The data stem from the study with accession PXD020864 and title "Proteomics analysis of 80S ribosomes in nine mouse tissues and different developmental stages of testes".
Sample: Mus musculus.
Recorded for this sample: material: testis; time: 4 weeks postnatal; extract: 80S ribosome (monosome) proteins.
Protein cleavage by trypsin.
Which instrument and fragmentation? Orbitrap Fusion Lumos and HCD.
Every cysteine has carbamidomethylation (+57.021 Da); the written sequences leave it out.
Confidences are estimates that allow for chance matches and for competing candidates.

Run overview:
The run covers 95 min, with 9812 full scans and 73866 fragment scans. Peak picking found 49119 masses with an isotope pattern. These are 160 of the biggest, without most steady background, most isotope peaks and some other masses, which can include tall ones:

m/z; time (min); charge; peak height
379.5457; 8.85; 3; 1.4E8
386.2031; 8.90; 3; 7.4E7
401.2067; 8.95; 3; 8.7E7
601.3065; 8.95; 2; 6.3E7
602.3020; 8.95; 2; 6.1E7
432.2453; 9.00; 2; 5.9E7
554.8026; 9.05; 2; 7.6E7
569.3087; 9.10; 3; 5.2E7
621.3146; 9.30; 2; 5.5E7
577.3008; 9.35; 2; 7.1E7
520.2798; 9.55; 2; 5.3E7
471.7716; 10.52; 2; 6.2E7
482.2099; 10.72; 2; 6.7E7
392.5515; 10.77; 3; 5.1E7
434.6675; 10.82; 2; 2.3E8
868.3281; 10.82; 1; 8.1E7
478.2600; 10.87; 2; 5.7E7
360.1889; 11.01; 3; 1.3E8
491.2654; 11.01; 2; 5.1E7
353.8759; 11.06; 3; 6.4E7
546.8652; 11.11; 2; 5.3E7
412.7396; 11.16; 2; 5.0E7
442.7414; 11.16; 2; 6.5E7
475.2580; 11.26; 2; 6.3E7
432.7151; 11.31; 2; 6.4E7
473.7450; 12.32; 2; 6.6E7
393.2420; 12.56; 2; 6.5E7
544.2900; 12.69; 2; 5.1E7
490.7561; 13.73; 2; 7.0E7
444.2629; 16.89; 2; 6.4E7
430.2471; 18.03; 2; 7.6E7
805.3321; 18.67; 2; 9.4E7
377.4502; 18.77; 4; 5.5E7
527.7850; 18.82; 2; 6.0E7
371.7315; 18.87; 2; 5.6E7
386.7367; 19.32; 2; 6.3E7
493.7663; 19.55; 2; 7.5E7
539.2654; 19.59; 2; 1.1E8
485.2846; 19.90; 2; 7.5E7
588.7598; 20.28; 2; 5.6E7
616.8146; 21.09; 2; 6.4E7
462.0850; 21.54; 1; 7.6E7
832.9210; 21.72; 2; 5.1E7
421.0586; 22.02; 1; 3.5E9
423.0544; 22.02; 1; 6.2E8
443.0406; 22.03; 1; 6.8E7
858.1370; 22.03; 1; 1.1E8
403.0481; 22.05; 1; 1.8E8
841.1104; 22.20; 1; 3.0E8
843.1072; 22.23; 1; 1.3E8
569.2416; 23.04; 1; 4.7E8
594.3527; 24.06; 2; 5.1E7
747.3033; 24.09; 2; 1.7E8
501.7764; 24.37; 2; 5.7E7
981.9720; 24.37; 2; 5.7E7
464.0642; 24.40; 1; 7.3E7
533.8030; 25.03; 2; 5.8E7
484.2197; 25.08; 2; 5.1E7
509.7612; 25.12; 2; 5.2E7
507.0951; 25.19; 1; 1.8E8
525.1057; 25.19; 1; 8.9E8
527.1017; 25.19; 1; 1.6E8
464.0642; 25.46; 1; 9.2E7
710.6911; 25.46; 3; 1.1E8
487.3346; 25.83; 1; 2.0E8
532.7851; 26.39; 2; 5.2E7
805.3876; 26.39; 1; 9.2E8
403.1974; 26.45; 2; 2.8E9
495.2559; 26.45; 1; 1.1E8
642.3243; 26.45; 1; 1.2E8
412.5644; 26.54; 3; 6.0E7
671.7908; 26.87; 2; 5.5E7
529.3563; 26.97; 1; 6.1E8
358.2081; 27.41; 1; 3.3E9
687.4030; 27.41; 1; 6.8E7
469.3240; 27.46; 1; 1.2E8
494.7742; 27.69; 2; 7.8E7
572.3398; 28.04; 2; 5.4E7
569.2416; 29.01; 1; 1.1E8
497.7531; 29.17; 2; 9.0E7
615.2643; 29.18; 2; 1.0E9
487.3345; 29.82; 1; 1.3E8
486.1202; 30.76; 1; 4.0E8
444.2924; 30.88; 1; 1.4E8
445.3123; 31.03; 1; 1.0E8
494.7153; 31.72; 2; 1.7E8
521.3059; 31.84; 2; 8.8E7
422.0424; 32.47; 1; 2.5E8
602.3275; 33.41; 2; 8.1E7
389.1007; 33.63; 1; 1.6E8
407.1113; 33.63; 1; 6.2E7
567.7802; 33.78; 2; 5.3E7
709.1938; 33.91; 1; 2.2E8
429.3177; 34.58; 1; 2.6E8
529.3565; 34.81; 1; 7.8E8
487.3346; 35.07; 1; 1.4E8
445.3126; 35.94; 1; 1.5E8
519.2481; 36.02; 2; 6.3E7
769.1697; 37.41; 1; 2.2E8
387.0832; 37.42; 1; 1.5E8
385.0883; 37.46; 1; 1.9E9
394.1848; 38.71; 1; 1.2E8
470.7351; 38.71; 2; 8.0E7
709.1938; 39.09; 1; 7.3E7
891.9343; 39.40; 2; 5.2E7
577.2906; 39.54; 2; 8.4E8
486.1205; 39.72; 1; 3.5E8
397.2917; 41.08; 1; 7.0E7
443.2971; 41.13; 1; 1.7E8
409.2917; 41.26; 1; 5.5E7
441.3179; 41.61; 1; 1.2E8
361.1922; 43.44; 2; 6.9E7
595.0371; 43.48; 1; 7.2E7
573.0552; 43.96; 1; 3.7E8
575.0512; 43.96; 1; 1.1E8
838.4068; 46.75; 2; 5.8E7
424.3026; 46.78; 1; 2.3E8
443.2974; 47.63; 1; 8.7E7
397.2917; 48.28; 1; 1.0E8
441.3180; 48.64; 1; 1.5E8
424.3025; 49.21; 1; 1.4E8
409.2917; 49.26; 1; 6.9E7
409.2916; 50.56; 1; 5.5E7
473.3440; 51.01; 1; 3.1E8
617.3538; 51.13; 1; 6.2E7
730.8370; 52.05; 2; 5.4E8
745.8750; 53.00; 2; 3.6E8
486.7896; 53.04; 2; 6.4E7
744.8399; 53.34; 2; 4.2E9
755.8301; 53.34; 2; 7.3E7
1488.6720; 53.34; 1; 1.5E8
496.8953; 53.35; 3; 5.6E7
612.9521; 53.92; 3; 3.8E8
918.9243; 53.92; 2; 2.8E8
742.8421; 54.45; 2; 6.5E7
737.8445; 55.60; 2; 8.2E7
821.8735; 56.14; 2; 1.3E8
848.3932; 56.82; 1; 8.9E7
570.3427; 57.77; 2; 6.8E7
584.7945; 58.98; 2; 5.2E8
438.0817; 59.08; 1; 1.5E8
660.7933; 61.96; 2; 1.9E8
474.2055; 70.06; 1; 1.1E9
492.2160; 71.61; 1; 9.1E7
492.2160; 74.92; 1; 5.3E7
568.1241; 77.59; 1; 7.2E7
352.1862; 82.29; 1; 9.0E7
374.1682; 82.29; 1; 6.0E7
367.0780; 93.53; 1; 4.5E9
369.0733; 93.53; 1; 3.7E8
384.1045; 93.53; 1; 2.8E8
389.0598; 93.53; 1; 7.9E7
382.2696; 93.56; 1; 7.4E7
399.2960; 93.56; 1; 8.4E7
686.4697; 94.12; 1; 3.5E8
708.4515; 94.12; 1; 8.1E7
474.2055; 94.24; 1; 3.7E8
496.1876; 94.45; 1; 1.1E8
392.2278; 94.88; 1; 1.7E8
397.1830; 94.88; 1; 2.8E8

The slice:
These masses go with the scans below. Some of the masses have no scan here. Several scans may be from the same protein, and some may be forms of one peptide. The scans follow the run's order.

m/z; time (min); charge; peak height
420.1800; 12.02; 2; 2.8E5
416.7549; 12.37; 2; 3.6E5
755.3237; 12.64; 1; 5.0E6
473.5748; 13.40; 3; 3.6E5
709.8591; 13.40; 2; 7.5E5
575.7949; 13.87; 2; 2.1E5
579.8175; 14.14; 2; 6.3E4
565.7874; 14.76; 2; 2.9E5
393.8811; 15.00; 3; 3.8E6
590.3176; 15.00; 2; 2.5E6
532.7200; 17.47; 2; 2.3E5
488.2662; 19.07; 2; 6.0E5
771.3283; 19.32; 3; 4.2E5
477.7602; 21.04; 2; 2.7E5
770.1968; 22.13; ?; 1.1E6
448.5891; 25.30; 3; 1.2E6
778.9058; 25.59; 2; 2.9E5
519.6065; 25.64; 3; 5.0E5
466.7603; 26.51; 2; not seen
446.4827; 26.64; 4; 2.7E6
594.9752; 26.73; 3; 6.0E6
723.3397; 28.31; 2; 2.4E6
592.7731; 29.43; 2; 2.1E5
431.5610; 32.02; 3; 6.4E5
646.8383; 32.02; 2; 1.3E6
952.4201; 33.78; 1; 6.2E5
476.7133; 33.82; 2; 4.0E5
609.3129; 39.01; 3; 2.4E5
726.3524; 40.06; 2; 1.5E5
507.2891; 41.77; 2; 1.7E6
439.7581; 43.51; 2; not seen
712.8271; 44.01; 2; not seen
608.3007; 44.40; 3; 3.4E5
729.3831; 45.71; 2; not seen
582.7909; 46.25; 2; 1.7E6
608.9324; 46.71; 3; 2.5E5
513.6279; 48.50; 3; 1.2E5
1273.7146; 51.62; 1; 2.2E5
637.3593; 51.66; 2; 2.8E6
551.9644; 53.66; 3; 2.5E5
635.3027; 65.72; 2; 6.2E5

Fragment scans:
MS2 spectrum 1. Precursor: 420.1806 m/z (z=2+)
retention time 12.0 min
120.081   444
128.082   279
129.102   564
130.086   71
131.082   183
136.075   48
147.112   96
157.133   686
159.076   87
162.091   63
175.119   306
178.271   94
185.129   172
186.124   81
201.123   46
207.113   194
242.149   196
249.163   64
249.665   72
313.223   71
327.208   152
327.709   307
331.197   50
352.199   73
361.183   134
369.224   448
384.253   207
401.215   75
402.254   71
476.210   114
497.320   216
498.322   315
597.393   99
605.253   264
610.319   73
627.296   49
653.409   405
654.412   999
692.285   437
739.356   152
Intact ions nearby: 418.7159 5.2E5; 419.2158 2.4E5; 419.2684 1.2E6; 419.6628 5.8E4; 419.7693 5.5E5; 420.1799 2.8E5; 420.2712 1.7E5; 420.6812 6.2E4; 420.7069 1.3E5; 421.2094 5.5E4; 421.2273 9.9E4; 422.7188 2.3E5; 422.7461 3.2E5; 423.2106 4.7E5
Explained peaks: y1 175.119 | y3 361.183 | y4 476.210 | y5 605.253 | y6 692.285 | a2 207.113 | imm(F) 120.081
Rank 1: FSEDADR (prob. 99%)
Probably mixed in: AIGVKPPR, 2+, precursor 419.27. Ions: b2 185.129 | b3 242.149 | y3 369.224 | y4 497.320 | y6 653.409

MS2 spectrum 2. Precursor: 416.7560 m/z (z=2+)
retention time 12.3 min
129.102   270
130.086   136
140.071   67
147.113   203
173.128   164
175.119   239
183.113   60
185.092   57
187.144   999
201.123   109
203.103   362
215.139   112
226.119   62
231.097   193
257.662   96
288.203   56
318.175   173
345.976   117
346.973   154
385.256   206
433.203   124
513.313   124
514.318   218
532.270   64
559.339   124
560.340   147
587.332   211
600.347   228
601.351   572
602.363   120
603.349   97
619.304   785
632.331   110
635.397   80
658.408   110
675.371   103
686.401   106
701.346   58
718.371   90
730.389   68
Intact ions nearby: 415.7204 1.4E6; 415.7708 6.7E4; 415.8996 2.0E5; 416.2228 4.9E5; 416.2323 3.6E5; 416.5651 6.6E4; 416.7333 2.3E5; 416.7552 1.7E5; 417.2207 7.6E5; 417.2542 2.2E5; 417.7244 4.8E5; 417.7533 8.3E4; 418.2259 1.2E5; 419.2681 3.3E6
Explained peaks: y1 147.113 | b5 587.332 | b6 686.401 | y1-H2O 129.102 | y1-NH3 130.086 | a5 559.339 | a6 658.408
Rank 1: FRPSVVK (prob. 35%)

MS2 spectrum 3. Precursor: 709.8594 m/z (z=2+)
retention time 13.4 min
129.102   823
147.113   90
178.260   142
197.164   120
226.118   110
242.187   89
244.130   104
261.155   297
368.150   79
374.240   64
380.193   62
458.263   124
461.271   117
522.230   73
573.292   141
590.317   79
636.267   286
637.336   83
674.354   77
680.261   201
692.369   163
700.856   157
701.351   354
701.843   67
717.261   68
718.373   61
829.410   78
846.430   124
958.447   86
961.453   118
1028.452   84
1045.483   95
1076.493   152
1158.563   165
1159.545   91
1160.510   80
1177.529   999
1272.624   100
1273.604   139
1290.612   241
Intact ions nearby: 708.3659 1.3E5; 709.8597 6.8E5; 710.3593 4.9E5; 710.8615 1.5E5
Explained peaks: y1 147.113 | y2 261.155 | y3 374.240 | y4 461.271 | y5 590.317 | y6 718.373 | y7 846.430 | y8 961.453 | y9 1076.493 | y10 1177.529 | y11 1290.612 | b2 242.187 | b4 458.263 | b5 573.292 | b6 701.351 | b7 829.410 | b8 958.447 | b9 1045.483 | b10 1158.563 | b11 1272.624 | y1-H2O 129.102 | y2-NH3 244.130 | y10-H2O 1159.545 | y10-NH3 1160.510 | y11-NH3 1273.604 | b9-NH3 1028.452 | parent-H2O(2+) 700.856
Rank 1: KITDDQQESLNK (prob. 99%)

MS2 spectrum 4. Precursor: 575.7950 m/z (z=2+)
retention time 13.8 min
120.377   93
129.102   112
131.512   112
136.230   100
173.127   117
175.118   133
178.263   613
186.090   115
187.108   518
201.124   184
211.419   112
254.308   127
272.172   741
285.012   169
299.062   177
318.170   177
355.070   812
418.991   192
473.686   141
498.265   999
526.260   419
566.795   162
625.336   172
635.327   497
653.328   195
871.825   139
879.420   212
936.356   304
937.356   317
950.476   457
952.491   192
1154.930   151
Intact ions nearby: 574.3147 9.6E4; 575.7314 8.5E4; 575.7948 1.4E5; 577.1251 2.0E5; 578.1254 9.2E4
Explained peaks: y1 175.118 | y2 272.172 | y4 498.265 | y5 635.327 | y5(2+) 318.170 | y8 950.476 | y9(2+) 526.260 | b2 201.124 | b6 653.328 | b8 879.420 | a2 173.127 | parent-H2O(2+) 566.795
Rank 1: VTDSLHPEPR (prob. 99%)

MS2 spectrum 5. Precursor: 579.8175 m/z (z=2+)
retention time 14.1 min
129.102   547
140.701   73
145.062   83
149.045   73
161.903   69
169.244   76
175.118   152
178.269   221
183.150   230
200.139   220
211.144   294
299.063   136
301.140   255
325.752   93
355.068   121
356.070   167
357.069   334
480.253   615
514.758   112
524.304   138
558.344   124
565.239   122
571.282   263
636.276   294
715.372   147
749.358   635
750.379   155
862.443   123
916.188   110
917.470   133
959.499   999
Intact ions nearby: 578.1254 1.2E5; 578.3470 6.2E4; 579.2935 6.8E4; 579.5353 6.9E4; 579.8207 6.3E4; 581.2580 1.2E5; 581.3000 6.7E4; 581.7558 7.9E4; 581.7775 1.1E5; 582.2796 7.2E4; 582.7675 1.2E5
Explained peaks: y1 175.118 | y4 565.239 | y5 636.276 | y6 749.358 | y7 862.443 | y8 959.499 | y8(2+) 480.253 | b2 200.139 | internal-PI-CO 183.150 | internal-PI 211.144 | internal-PIIAE 524.304
Rank 1: AKPIIAETCR (prob. 99%)

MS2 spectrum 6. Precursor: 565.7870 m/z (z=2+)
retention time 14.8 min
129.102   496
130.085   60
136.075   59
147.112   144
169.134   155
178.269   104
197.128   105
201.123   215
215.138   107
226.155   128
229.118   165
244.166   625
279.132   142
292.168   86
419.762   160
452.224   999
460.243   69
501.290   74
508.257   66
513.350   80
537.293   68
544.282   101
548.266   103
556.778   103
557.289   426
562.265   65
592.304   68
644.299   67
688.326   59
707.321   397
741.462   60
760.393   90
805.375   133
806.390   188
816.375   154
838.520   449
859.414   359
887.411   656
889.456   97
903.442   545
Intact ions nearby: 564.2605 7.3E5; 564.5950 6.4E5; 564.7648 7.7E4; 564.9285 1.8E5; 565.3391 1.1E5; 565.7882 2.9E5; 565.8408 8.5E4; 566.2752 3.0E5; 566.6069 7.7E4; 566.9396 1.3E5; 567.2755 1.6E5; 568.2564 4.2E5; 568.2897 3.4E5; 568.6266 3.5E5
Explained peaks: y1 147.112 | y2 244.166 | y8 760.393 | b6 688.326 | b8 816.375 | b9 887.411 | y1-H2O 129.102 | y1-NH3 130.085 | y2-H2O 226.155 | a9 859.414 | parent-H2O(2+) 556.778 | imm(Y) 136.075
Rank 1: [Carbamyl]-GNRPGYAGAPK (prob. 50%)

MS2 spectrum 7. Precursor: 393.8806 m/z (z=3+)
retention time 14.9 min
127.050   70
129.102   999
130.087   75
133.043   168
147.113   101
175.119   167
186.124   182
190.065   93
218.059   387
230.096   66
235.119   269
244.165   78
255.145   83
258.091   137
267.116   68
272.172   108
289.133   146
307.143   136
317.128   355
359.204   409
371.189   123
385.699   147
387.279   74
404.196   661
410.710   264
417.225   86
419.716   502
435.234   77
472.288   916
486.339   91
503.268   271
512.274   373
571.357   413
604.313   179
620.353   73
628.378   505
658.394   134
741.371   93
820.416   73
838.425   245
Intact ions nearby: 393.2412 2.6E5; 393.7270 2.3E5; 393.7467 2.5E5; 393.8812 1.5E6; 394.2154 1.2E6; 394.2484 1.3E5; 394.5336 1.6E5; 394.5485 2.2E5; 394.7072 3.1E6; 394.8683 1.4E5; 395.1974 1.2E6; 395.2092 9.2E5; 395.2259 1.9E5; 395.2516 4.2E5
Explained peaks: y1 147.113 | y2 307.143 | y3 404.196 | y4 503.268 | y5 604.313 | y6 741.371 | y6(2+) 371.189 | y7 838.425 | y7(2+) 419.716 | y9(2+) 512.274 | y1-NH3 130.087 | y2-H2O 289.133 | y7-H2O 820.416 | y7-H2O(2+) 410.710 | a1 129.102 | a2 186.124 | internal-PC-CO 230.096 | internal-PH 235.119 | internal-PC 258.091 | internal-PHTV 435.234 | imm(C(cam)) 133.043
Rank 1: [Carbamyl]-IGKPHTVPCK (prob. 85%)

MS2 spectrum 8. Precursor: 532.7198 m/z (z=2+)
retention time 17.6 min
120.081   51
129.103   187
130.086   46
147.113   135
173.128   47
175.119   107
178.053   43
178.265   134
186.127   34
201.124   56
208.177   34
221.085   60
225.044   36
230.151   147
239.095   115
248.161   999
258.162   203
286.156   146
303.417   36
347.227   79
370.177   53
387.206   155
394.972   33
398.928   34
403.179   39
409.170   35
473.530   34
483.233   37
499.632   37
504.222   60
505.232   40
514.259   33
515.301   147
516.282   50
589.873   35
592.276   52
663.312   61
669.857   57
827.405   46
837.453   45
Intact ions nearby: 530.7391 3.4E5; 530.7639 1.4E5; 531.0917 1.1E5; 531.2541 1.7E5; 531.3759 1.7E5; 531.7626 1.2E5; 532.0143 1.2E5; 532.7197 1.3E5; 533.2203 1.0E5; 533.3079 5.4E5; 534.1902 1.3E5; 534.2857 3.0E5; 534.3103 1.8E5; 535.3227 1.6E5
Explained peaks: -
Rank 1: unassigned

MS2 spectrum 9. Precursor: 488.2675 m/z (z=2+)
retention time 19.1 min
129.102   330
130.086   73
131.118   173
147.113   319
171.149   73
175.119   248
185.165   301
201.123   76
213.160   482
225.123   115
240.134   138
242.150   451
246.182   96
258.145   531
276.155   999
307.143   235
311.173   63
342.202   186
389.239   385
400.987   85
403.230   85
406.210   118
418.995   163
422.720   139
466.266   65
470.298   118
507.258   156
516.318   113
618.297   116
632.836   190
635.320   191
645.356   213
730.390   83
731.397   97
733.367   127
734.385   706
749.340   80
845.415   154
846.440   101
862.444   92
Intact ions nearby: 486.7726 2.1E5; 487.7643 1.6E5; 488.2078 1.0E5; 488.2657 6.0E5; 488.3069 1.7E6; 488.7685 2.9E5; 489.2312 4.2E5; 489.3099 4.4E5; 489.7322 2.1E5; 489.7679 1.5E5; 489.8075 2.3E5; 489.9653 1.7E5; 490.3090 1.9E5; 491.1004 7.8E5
Explained peaks: y1 147.113 | y2 307.143 | y3 406.210 | y4 507.258 | y5 635.320 | y6 734.385 | y7 862.444 | b2 242.150 | y1-H2O 129.102 | y1-NH3 130.086 | y5-NH3 618.297 | y7-NH3 845.415 | y7-H2O(2+) 422.720 | b2-NH3 225.123
Rank 1: LQVQTVCK (prob. 99%)

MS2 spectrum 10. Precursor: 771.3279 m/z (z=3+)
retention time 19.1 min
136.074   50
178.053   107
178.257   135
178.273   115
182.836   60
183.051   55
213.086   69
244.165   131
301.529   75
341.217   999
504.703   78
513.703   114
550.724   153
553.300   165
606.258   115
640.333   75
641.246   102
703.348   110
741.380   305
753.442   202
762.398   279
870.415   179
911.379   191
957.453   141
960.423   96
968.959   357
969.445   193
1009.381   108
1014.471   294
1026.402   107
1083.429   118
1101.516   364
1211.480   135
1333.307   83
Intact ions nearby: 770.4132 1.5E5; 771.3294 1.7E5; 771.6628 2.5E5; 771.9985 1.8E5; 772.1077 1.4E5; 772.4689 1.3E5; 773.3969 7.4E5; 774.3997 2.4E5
Explained peaks: y2 244.165 | y3 341.217 | y5 553.300 | y6 640.333 | y7 741.380 | y8 870.415 | y9 957.453 | y10 1014.471 | y11 1101.516 | b9 911.379 | b10 1026.402 | b10(2+) 513.703 | b11 1083.429 | b12 1211.480 | y19-H2O(2+) 960.423 | b10-NH3 1009.381 | b10-H2O(2+) 504.703 | b13-NH3(2+) 641.246 | internal-PD 213.086
Rank 1: TGSEHNGPMDGQSGSETSPDPPK (prob. 99%)

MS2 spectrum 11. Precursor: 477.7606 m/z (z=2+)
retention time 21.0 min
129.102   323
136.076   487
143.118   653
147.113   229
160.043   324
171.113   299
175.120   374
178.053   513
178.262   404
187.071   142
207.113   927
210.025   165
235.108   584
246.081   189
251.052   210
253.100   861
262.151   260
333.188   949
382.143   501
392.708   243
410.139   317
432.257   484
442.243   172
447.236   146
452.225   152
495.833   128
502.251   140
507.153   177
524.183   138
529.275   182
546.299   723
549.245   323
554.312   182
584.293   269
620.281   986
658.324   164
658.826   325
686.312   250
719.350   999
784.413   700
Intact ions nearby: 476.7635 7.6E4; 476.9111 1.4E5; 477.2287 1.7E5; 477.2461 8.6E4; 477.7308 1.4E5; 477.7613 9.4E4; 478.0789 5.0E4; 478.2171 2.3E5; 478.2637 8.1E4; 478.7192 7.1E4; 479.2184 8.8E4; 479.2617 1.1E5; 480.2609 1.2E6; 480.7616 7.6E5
Explained peaks: y1 147.113 | y3 447.236 | y4 584.293 | y6 784.413 | y6(2+) 392.708 | y7(2+) 442.243 | b2 171.113 | y1-H2O 129.102 | a2 143.118 | internal-SLHN 452.225
Rank 1: AVSLHNWK (prob. 99%)

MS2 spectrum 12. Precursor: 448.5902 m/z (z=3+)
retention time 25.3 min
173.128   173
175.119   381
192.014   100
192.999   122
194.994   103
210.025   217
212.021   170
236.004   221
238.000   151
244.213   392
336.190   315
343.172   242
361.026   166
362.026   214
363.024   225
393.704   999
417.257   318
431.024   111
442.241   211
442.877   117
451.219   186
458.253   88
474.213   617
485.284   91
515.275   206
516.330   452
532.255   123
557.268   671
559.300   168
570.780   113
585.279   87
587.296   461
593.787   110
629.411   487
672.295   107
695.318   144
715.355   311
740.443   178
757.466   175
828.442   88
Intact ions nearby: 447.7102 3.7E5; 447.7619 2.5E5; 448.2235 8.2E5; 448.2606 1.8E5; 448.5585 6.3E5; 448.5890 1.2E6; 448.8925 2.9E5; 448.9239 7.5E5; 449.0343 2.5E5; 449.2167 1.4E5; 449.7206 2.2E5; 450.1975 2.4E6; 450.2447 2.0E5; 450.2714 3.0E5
Explained peaks: y1 175.119 | y3 417.257 | y4 516.330 | y5 629.411 | y6 757.466 | b3 343.172 | b4 474.213 | b5 587.296 | b6 715.355 | b7 828.442 | y6-NH3 740.443 | a5 559.300
Rank 1: RGEMLQLVNKR (prob. 99%)
Probably mixed in: RGLDDDRGPWR, 3+, precursor 448.22. Ions: b4 442.241 | y3 458.253 | y4 515.275 | b5 557.268 | b6 672.295

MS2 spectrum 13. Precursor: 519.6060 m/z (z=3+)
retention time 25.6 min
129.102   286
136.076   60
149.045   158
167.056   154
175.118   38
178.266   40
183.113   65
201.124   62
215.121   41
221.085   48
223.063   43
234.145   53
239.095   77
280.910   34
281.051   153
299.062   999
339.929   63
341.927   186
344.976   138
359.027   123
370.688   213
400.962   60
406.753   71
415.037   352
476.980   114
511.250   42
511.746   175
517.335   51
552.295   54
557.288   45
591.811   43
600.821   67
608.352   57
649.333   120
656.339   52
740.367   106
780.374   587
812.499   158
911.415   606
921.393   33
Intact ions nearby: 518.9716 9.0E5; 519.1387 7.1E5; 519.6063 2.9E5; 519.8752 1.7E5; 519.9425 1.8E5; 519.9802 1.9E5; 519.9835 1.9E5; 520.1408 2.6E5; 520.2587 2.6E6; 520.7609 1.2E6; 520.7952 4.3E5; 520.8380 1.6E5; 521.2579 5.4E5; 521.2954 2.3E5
Explained peaks: y2 234.145 | y5 517.335 | y10(2+) 552.295 | y11(2+) 600.821 | y1-H2O 129.102 | y11-H2O(2+) 591.811 | y12-NH3(2+) 656.339 | b9-H2O(2+) 511.746 | a2 201.124 | imm(Y) 136.076
Rank 1: EVQPHGQTYALVSK (prob. 90%)

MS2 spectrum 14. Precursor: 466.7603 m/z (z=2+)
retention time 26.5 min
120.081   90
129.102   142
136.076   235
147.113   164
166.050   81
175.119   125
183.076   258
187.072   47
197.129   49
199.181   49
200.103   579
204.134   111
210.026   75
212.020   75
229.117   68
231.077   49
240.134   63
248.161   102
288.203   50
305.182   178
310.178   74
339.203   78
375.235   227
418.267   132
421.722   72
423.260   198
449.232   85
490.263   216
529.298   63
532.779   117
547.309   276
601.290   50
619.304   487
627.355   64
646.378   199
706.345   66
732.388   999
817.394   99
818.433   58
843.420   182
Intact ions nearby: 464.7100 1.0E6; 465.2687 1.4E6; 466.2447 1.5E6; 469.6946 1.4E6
Explained peaks: y1 147.113 | y2 204.134 | y3 305.182 | y4 418.267 | y5 547.309 | y6 646.378 | b2 187.072 | y1-H2O 129.102 | y5-H2O 529.298
Rank 1: EGVVEITGK at M+1 (prob. 90%)

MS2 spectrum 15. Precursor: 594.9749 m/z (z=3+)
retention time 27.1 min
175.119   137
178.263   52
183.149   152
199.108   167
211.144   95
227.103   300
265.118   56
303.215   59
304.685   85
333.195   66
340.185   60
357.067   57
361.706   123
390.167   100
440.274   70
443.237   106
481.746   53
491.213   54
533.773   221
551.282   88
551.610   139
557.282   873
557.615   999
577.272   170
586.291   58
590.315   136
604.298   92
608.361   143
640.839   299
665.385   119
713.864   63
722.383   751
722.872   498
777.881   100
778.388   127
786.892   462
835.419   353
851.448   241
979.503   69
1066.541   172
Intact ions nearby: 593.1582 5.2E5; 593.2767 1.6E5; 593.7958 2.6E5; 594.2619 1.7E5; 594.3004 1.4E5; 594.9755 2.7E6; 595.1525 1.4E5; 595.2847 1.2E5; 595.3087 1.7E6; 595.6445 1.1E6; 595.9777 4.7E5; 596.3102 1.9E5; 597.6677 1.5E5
Explained peaks: y1 175.119 | y2 303.215 | y3 440.274 | y5 608.361 | y5(2+) 304.685 | y6 665.385 | y6(2+) 333.195 | y7(2+) 361.706 | y8 851.448 | y9 979.503 | y10 1066.541 | y10(2+) 533.773 | y11(2+) 590.315 | y12(2+) 640.839 | y14(2+) 786.892 | y15(2+) 835.419 | y15(3+) 557.282 | b2 211.144 | b3 340.185 | b5 604.298 | y9-NH3(2+) 481.746 | y13-NH3(2+) 713.864 | y14-H2O(2+) 777.881 | b5-H2O 586.291 | a2 183.149 | internal-PE-CO 199.108 | internal-PE 227.103 | internal-YT 265.118 | internal-PEY 390.167 | internal-PEYT 491.213 | y15(3+) isotope 557.615 | y14-H2O(2+) isotope 778.388
Rank 1: LPEYTLSQEGGPAHKR (prob. 99%)

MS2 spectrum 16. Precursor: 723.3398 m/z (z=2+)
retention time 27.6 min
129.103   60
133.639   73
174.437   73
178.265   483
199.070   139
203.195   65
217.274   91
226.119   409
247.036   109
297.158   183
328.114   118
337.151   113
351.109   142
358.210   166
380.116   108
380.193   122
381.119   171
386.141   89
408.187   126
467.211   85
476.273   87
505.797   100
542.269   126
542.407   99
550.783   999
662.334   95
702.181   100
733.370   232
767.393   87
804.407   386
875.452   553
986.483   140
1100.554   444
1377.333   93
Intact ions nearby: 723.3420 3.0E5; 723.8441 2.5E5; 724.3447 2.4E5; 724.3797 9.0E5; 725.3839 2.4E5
Explained peaks: y4 476.273 | y6 662.334 | y7 733.370 | y8 804.407 | y9 875.452 | y11 1100.554 | y11(2+) 550.783 | y1-H2O 129.103 | y10-NH3 986.483 | y11-NH3(2+) 542.269 | b2-H2O 199.070 | b3-H2O 328.114 | internal-PQ 226.119 | internal-PQA 297.158
Rank 1: ESEPQAAADATEVK (prob. 90%)

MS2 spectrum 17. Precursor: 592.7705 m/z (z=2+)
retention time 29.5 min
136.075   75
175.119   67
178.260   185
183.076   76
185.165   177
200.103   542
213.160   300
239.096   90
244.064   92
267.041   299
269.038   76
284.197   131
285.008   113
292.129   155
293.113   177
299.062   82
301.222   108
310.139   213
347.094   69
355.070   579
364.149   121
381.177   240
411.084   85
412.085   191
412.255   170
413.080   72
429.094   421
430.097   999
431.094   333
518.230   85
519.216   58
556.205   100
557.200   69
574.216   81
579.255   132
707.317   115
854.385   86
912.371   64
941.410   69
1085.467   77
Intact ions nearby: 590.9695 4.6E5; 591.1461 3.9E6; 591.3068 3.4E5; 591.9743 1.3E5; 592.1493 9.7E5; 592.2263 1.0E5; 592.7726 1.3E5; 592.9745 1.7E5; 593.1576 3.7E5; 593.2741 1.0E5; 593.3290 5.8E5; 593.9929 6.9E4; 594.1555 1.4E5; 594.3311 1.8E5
Explained peaks: y1 175.119 | y5 579.255 | y6 707.317 | y7 854.385 | y8 941.410 | y10 1085.467
Rank 1: VGSSFQGDMTR (prob. 90%)

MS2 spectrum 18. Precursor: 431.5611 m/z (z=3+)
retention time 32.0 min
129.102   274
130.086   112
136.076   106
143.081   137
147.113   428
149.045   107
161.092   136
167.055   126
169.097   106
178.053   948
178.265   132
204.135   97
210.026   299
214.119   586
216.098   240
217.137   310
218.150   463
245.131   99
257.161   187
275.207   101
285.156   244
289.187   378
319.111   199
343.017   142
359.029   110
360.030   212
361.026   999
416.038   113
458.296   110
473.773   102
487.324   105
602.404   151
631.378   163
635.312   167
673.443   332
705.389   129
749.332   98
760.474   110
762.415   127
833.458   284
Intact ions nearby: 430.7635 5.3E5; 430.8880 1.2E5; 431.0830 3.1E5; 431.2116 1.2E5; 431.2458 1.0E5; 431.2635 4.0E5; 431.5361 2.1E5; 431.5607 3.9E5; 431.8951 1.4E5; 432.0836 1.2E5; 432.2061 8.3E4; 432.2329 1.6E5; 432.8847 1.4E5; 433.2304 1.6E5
Explained peaks: y1 147.113 | y2 275.207 | y5 631.378 | y6 762.415 | y7 833.458 | y8(2+) 473.773 | b2 216.098 | y1-H2O 129.102 | y1-NH3 130.086
Rank 1: SQMLAMNIEKK (prob. 99%)

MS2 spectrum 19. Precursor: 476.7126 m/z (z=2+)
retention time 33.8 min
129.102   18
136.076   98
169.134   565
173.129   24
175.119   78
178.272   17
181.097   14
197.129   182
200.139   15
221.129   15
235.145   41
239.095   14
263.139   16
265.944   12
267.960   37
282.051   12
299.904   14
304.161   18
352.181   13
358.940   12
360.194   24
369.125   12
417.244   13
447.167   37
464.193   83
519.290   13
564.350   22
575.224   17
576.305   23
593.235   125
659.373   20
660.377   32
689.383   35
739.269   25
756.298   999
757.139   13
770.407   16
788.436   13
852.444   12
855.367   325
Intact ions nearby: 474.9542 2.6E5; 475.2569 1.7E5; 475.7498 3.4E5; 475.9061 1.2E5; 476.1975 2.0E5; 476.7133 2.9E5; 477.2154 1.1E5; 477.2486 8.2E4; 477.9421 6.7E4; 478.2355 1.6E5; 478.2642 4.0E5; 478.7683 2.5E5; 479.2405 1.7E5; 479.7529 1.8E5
Explained peaks: y1 175.119 | y2 304.161 | y3 464.193 | y4 593.235 | y5 756.298 | y6 855.367 | b2 197.129 | b3 360.194 | y3-NH3 447.167 | y4-H2O 575.224 | y5-NH3 739.269 | a2 169.134 | internal-VY-CO 235.145 | internal-VY 263.139 | imm(Y) 136.076
Rank 1: PVYECER (prob. 99%)

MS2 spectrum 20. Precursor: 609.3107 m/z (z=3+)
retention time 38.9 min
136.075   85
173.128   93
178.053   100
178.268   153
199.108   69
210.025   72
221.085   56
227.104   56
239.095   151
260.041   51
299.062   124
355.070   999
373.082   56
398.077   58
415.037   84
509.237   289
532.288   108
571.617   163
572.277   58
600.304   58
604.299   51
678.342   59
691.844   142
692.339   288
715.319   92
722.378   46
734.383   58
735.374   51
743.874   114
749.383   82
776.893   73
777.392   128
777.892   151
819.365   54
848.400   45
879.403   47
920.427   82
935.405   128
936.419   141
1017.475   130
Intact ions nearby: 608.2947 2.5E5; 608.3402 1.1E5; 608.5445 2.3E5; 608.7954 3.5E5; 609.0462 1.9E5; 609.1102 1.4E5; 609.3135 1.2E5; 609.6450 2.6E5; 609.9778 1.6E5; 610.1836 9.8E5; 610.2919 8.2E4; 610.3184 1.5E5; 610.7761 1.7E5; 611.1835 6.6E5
Explained peaks: y13(2+) 743.874 | y15(3+) 571.617 | b5 604.299 | y13-NH3(2+) 735.374 | y15-NH3(2+) 848.400 | imm(Y) 136.075
Rank 1: LPEYTLSQEGGPAHK[Carbamyl]R (prob. 20%); else [Carbamyl]-LPEYTLSQEGGPAHKR (prob. 10%)
Same sequence; the site is what is uncertain.

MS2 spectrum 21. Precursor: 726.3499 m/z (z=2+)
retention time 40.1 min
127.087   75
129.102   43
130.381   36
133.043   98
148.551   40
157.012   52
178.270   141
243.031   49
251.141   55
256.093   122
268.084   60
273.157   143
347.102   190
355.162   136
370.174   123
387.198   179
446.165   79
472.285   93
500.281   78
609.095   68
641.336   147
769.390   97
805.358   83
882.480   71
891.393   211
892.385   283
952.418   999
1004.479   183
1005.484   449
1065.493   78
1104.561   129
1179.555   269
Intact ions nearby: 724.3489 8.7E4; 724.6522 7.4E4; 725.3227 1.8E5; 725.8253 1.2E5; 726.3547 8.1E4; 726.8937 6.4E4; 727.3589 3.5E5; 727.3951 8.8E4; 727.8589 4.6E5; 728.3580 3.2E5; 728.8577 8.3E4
Explained peaks: y7 952.418 | y8 1065.493 | y9 1179.555 | b2 273.157 | b3 387.198 | b4 500.281 | b3-NH3 370.174 | a4 472.285 | imm(C(cam)) 133.043
Rank 1: TK[Carbamyl]NIPVYECER (prob. 20%); else [Carbamyl]-TKNIPVYECER (prob. 15%)
Same sequence; the site is what is uncertain.

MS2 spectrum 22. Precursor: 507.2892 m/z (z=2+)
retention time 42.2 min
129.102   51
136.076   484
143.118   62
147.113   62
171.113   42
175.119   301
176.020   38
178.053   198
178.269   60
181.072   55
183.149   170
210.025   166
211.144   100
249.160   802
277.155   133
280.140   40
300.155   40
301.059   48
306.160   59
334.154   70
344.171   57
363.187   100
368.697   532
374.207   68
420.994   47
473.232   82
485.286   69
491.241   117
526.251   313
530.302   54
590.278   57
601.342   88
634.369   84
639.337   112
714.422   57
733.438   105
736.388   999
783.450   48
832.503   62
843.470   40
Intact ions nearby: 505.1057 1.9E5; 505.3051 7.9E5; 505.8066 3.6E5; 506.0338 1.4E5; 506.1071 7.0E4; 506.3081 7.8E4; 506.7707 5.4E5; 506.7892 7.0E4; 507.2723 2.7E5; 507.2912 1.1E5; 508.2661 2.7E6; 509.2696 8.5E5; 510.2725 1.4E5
Explained peaks: y1 175.119 | y4 530.302 | y5 601.342 | y6 714.422 | y7 843.470 | b2 171.113 | b3 300.155 | a2 143.118
Rank 1: GLEIAINQR (prob. 90%)
Probably mixed in: YLPIYSEK, 2+, precursor 506.77. Ions: y1 147.113 | b2 277.155 | y3 363.187 | b3 374.207 | y4 526.251 | y5 639.337 | y6 736.388

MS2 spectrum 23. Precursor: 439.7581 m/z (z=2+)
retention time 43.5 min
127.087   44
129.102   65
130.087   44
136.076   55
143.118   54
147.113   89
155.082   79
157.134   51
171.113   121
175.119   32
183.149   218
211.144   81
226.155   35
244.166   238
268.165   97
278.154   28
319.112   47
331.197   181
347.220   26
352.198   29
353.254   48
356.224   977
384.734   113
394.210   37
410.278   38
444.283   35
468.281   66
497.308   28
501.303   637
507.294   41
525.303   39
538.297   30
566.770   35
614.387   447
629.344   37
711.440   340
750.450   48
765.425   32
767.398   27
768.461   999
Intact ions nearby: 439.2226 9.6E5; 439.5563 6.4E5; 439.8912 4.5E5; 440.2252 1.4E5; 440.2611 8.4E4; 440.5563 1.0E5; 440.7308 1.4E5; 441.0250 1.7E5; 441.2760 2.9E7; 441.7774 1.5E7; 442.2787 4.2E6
Explained peaks: y1 175.119 | y4 538.297 | y6 765.425 | imm(Y) 136.076
Rank 1: INLIYSR (prob. 60%)

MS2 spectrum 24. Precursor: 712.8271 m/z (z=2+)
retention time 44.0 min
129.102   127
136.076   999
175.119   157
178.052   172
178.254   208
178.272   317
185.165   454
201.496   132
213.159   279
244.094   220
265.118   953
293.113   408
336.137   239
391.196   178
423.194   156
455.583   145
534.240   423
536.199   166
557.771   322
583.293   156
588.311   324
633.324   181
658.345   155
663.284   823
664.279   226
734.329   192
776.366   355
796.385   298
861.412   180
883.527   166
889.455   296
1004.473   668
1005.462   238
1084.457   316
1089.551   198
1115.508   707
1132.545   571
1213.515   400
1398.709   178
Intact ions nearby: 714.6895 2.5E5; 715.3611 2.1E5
Explained peaks: y4 534.240 | y5 663.284 | y6 776.366 | y7 889.455 | y8 1004.473 | y9 1132.545 | b2 293.113 | b4 536.199 | y1-H2O 129.102 | y9-NH3 1115.508 | y9-H2O(2+) 557.771 | a2 265.118 | internal-QD 244.094 | imm(Y) 136.076
Rank 1: YEQDLIEEEEK (prob. 99%)

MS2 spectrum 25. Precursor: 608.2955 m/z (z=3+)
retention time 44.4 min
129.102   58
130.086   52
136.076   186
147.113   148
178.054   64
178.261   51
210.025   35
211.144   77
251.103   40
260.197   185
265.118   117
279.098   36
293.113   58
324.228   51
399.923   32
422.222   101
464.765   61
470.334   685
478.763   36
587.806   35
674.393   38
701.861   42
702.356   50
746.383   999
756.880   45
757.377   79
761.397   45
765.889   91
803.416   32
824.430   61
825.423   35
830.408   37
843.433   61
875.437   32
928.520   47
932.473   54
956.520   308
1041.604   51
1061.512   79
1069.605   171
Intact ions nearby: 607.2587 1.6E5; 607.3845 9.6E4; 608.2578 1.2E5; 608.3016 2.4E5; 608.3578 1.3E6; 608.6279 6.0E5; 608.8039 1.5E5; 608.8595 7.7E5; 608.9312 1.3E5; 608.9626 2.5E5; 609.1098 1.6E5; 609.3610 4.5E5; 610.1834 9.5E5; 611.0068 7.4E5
Compared with scan 24, the neutral mass is about 398.23 Da heavier. The peaks in common include scan 24's b2. Moved by the same mass: that scan's y4 to 932.473 (y8 here), y5 to 1061.512 (y9 here).
Explained peaks: y1 147.113 | y6 674.393 | y8 932.473 | y9 1061.512 | y10(2+) 587.806 | y12(2+) 701.861 | y13(2+) 765.889 | y14(2+) 830.408 | b2 293.113 | y1-H2O 129.102 | y1-NH3 130.086 | y13-H2O(2+) 756.880 | y13-NH3(2+) 757.377 | a2 265.118 | imm(Y) 136.076
Rank 1: YEQDLIEEEEKAQAK (prob. 99%)

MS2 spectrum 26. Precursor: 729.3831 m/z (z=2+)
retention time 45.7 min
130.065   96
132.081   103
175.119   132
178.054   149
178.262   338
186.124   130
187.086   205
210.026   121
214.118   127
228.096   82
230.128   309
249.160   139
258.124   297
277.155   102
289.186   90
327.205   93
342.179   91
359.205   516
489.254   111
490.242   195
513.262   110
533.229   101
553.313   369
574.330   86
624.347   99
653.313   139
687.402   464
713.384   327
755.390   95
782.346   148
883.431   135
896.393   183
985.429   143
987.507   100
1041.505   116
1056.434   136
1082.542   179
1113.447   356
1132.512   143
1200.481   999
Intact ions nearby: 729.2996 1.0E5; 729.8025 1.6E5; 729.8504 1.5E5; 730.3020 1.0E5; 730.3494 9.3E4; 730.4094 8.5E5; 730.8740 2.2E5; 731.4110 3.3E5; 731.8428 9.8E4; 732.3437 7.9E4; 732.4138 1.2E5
Explained peaks: y1 175.119 | y3 359.205 | y5 553.313 | y6 624.347 | y7 755.390 | y10 1082.542 | b2 277.155 | y3-NH3 342.179 | a2 249.160
Rank 1: LYVAQQMAPPSPR (prob. 99%)
Probably mixed in: AWSGCNEYMPSR, 2+, precursor 729.30. Ions: b2 258.124 | y4 490.242 | y5 653.313 | y6 782.346 | y7 896.393 | y9 1113.447 | y10 1200.481

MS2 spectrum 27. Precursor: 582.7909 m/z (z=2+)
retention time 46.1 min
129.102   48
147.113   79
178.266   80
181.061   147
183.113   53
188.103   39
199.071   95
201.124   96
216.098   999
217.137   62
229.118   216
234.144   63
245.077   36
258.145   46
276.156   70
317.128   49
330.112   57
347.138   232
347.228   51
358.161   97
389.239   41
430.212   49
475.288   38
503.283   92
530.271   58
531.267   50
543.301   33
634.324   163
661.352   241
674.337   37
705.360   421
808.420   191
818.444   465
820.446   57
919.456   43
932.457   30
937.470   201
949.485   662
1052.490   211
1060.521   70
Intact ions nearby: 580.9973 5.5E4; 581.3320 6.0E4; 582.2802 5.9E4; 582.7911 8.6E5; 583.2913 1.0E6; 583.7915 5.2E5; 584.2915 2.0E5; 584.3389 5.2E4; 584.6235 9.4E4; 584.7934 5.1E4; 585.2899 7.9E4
Against scan 18, the neutral mass is about 128.09 Da lighter. The peaks in common include scan 18's b2 and y1. Shifted by that mass: scan 18's y5 to 503.283 (y4 here), y6 to 634.324 (y5 here), y7 to 705.360 (y6 here).
Explained peaks: y1 147.113 | y2 276.156 | y3 389.239 | y4 503.283 | y5 634.324 | y6 705.360 | y7 818.444 | y8 949.485 | b2 216.098 | b3 347.138 | y1-H2O 129.102 | y2-H2O 258.145 | y8-NH3 932.457 | y9-NH3 1060.521 | y9-H2O(2+) 530.271 | b2-NH3 199.071 | b3-NH3 330.112 | a2 188.103 | internal-AMN 317.128 | internal-LAMN 430.212
Rank 1: SQMLAMNIEK (prob. 99%)
Probably mixed in: LDEFGEQLSK, 2+, precursor 583.29. Ions: b2 229.118 | y2 234.144 | y3 347.228 | b3 358.161 | y4 475.288 | y6 661.352 | y7 808.420 | y9 1052.490

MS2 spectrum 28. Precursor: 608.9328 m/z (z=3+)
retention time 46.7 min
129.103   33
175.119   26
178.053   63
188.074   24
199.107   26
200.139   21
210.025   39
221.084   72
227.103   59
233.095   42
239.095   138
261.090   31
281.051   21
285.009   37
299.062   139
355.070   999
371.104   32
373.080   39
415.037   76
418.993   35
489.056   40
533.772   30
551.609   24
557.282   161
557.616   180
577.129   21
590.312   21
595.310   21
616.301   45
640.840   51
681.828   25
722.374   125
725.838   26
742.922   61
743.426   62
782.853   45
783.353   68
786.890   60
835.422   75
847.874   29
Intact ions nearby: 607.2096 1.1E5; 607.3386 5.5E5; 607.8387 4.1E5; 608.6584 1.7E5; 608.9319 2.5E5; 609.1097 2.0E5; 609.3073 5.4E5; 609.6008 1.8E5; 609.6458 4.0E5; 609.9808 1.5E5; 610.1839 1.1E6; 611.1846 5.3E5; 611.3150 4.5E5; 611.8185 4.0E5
Explained peaks: y12(2+) 616.301 | y13(2+) 681.828 | y15(2+) 782.853 | b2 261.090 | y1-H2O 129.103 | a2 233.095 | y15(2+) isotope 783.353
Rank 1: MEDSMGGCGIRPWGSGK (prob. 60%)

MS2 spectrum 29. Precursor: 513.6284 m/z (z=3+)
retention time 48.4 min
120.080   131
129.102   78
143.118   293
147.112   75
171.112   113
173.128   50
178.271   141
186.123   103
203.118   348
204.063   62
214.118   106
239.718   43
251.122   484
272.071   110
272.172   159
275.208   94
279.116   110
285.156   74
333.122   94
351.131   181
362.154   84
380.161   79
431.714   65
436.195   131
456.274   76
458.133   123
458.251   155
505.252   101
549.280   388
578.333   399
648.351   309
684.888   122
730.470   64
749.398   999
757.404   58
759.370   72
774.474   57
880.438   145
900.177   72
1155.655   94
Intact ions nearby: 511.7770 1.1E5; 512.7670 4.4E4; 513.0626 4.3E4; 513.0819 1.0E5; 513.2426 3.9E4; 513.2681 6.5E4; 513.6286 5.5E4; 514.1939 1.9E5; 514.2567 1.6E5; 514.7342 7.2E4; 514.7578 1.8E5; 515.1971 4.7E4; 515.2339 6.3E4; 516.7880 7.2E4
Explained peaks: y1 147.112 | y2 275.208 | y7 774.474 | y8(2+) 456.274 | y10 1155.655 | y10(2+) 578.333 | y12(2+) 684.888 | b2 171.112 | b3 285.156 | y1-H2O 129.102 | a2 143.118 | imm(F) 120.080
Rank 1: AVNVPFHLALSDKK (prob. 99%)
Probably mixed in: FMTVLCTR, 2+, precursor 514.26. Ions: b2 279.116 | y3 436.195 | y4 549.280 | y5 648.351 | y6 749.398 | y7 880.438

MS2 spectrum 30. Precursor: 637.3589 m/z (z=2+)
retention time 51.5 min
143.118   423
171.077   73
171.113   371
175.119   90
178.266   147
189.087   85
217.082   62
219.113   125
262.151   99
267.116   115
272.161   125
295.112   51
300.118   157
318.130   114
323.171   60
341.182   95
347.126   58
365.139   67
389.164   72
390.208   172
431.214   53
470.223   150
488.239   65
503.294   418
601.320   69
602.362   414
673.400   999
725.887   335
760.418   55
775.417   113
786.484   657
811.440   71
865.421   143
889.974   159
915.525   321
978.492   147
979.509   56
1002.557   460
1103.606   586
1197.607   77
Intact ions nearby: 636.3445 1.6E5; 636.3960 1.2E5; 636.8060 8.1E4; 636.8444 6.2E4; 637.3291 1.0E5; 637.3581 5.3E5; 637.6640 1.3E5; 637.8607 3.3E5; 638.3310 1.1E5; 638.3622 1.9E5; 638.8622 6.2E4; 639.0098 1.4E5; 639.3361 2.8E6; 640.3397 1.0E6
Explained peaks: y1 175.119 | y2 262.151 | y3 390.208 | y4 503.294 | y5 602.362 | y6 673.400 | y7 786.484 | y8 915.525 | y9 1002.557 | y10 1103.606 | b2 171.113 | b3 272.161 | b5 488.239 | b6 601.320 | b4-H2O 341.182 | b5-H2O 470.223 | a2 143.118 | internal-TS-H2O 171.077 | internal-TS 189.087 | internal-SE 217.082 | internal-TSE-H2O 300.118 | internal-TSE 318.130 | internal-TSEI 431.214
Rank 1: AVTSEIAVLQSR (prob. 99%)

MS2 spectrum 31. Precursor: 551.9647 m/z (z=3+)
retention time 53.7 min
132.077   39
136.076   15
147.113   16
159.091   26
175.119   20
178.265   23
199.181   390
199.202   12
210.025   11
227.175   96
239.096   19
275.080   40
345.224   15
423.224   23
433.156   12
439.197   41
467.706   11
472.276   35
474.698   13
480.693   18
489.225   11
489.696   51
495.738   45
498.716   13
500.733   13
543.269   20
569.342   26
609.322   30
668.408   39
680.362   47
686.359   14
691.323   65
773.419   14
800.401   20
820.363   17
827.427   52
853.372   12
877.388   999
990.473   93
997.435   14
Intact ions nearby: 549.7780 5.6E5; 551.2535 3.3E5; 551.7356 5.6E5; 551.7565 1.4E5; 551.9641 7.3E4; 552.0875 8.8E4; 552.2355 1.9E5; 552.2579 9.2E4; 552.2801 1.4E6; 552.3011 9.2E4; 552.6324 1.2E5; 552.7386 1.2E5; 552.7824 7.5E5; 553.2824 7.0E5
Explained peaks: y1 175.119 | y6 686.359 | y7 800.401 | b5 569.342 | b6 668.408 | imm(W) 159.091
Rank 1: RGILEVWNTQQGPR (prob. 90%)
Probably mixed in: NCFASVFEK, 2+, precursor 551.25. Ions: y1 147.113 | b2 275.080 | y3 423.224 | y5 609.322 | y6 680.362 | y7 827.427

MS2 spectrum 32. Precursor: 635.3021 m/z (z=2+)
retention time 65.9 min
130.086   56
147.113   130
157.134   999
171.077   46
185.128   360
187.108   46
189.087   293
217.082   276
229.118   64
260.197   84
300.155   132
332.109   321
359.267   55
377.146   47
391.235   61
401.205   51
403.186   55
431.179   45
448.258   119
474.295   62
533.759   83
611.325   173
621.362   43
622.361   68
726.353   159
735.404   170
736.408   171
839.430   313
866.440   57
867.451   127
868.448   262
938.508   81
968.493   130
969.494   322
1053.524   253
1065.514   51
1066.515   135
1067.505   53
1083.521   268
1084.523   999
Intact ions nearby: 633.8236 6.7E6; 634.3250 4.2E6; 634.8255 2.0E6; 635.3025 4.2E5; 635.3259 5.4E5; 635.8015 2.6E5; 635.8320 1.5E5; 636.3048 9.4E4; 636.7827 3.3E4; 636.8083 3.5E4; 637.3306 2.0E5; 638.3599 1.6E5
Explained peaks: y1 147.113 | y3 391.235 | y4 448.258 | y5 611.325 | y6 726.353 | y7 839.430 | y8 938.508 | y9 1053.524 | b2 217.082 | b3 332.109 | b4 431.179 | y1-NH3 130.086 | a2 189.087 | a4 403.186
Rank 1: SEDVLDYGPFK (prob. 99%)
Probably mixed in: ALDTMNFDVIK, 2+, precursor 633.82. Ions: b2 185.128 | y2 260.197 | b3 300.155 | y3 359.267 | b4 401.205 | y4 474.295 | y5 621.362 | y6 735.404

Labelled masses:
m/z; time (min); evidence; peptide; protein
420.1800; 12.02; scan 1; FSEDADR; Rab3gap2
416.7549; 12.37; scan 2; FRPSVVK (only a guess); Dynlt2b, if the peptide is right
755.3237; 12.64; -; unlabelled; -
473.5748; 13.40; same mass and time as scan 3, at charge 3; KITDDQQESLNK; Ssb
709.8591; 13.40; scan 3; KITDDQQESLNK; Ssb
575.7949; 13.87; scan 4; VTDSLHPEPR; Dkkl1
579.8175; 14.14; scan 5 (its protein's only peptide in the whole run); AKPIIAETCR; Fam24a (rests on one peptide)
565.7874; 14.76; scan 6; [Carbamyl]-GNRPGYAGAPK (uncertain); Ssb, if the peptide is right
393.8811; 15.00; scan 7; [Carbamyl]-IGKPHTVPCK; Rps2
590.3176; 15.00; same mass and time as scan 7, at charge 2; [Carbamyl]-IGKPHTVPCK; Rps2
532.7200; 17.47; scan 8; unlabelled; -
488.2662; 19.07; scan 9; LQVQTVCK; Zw10
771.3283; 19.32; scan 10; TGSEHNGPMDGQSGSETSPDPPK; Hspa4l
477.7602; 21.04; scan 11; AVSLHNWK; Lypd4
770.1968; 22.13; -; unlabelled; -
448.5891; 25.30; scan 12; RGEMLQLVNKR; MCG1035416 (A0ABJ3HKR0)
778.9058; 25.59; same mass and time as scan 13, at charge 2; EVQPHGQTYALVSK; MCG1035416 (A0ABJ3HKR0)
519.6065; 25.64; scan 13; EVQPHGQTYALVSK; MCG1035416 (A0ABJ3HKR0)
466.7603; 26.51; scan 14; EGVVEITGK at M+1; -
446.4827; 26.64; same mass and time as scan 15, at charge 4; LPEYTLSQEGGPAHKR; Prkra
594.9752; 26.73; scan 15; LPEYTLSQEGGPAHKR; Prkra
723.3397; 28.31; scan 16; ESEPQAAADATEVK; Basp1
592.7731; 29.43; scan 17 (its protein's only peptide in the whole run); VGSSFQGDMTR; Iftap (rests on one peptide)
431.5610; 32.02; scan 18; SQMLAMNIEKK; Eif3e
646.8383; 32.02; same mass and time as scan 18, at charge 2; SQMLAMNIEKK; Eif3e
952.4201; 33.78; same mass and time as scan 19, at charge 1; PVYECER; Prkra
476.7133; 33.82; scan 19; PVYECER; Prkra
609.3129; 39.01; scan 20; LPEYTLSQEGGPAHK[Carbamyl]R (only a guess); Prkra, if the peptide is right
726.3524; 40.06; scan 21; TK[Carbamyl]NIPVYECER (only a guess); Prkra, if the peptide is right
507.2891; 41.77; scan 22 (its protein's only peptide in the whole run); GLEIAINQR; Adad1 (rests on one peptide)
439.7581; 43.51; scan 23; INLIYSR (uncertain); -
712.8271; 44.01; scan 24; YEQDLIEEEEK; MCG1035416 (A0ABJ3HKR0)
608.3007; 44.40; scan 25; YEQDLIEEEEKAQAK; MCG1035416 (A0ABJ3HKR0)
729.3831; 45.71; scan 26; LYVAQQMAPPSPR; Rbms2
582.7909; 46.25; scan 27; SQMLAMNIEK; Eif3e
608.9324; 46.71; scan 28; MEDSMGGCGIRPWGSGK (uncertain); Habp4, if the peptide is right
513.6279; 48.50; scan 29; AVNVPFHLALSDKK; Rab3gap2
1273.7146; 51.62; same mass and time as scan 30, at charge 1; AVTSEIAVLQSR; Rpn1
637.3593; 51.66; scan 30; AVTSEIAVLQSR; Rpn1
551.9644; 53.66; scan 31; RGILEVWNTQQGPR; Rab3gap2
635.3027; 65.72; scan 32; SEDVLDYGPFK; Rpn1

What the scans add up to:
- Scans 1, 29 and 31: 3 peptides of Rab3 GTPase-activating protein non-catalytic subunit (Rab3gap2, Q8BMG7). These scans cover residues 470-483, 532-545 and 698-704 of its 1366 residues.
- Scans 12, 13, 24 and 25: 4 peptides of MCG1035416 (mCG_1035416, A0ABJ3HKR0). These scans cover residues 129-139, 165-178 and 302-316 of its 340 residues.
- Scans 15 and 19: 2 peptides of Interferon-inducible double-stranded RNA-dependent protein kinase activator A (Prkra, Q9WTX2). These scans cover residues 50-56 and 142-157 of its 313 residues. Scans 20 and 21 may belong here too.
- Scans 18 and 27: 2 peptides of Eukaryotic translation initiation factor 3 subunit E (Eif3e, P60229). These scans cover residues 415-425 of its 445 residues.
- Scans 30 and 32: 2 peptides of Dolichyl-diphosphooligosaccharide--protein glycosyltransferase subunit 1 (Rpn1, Q91YQ5). These scans cover residues 195-205 and 526-537 of its 608 residues.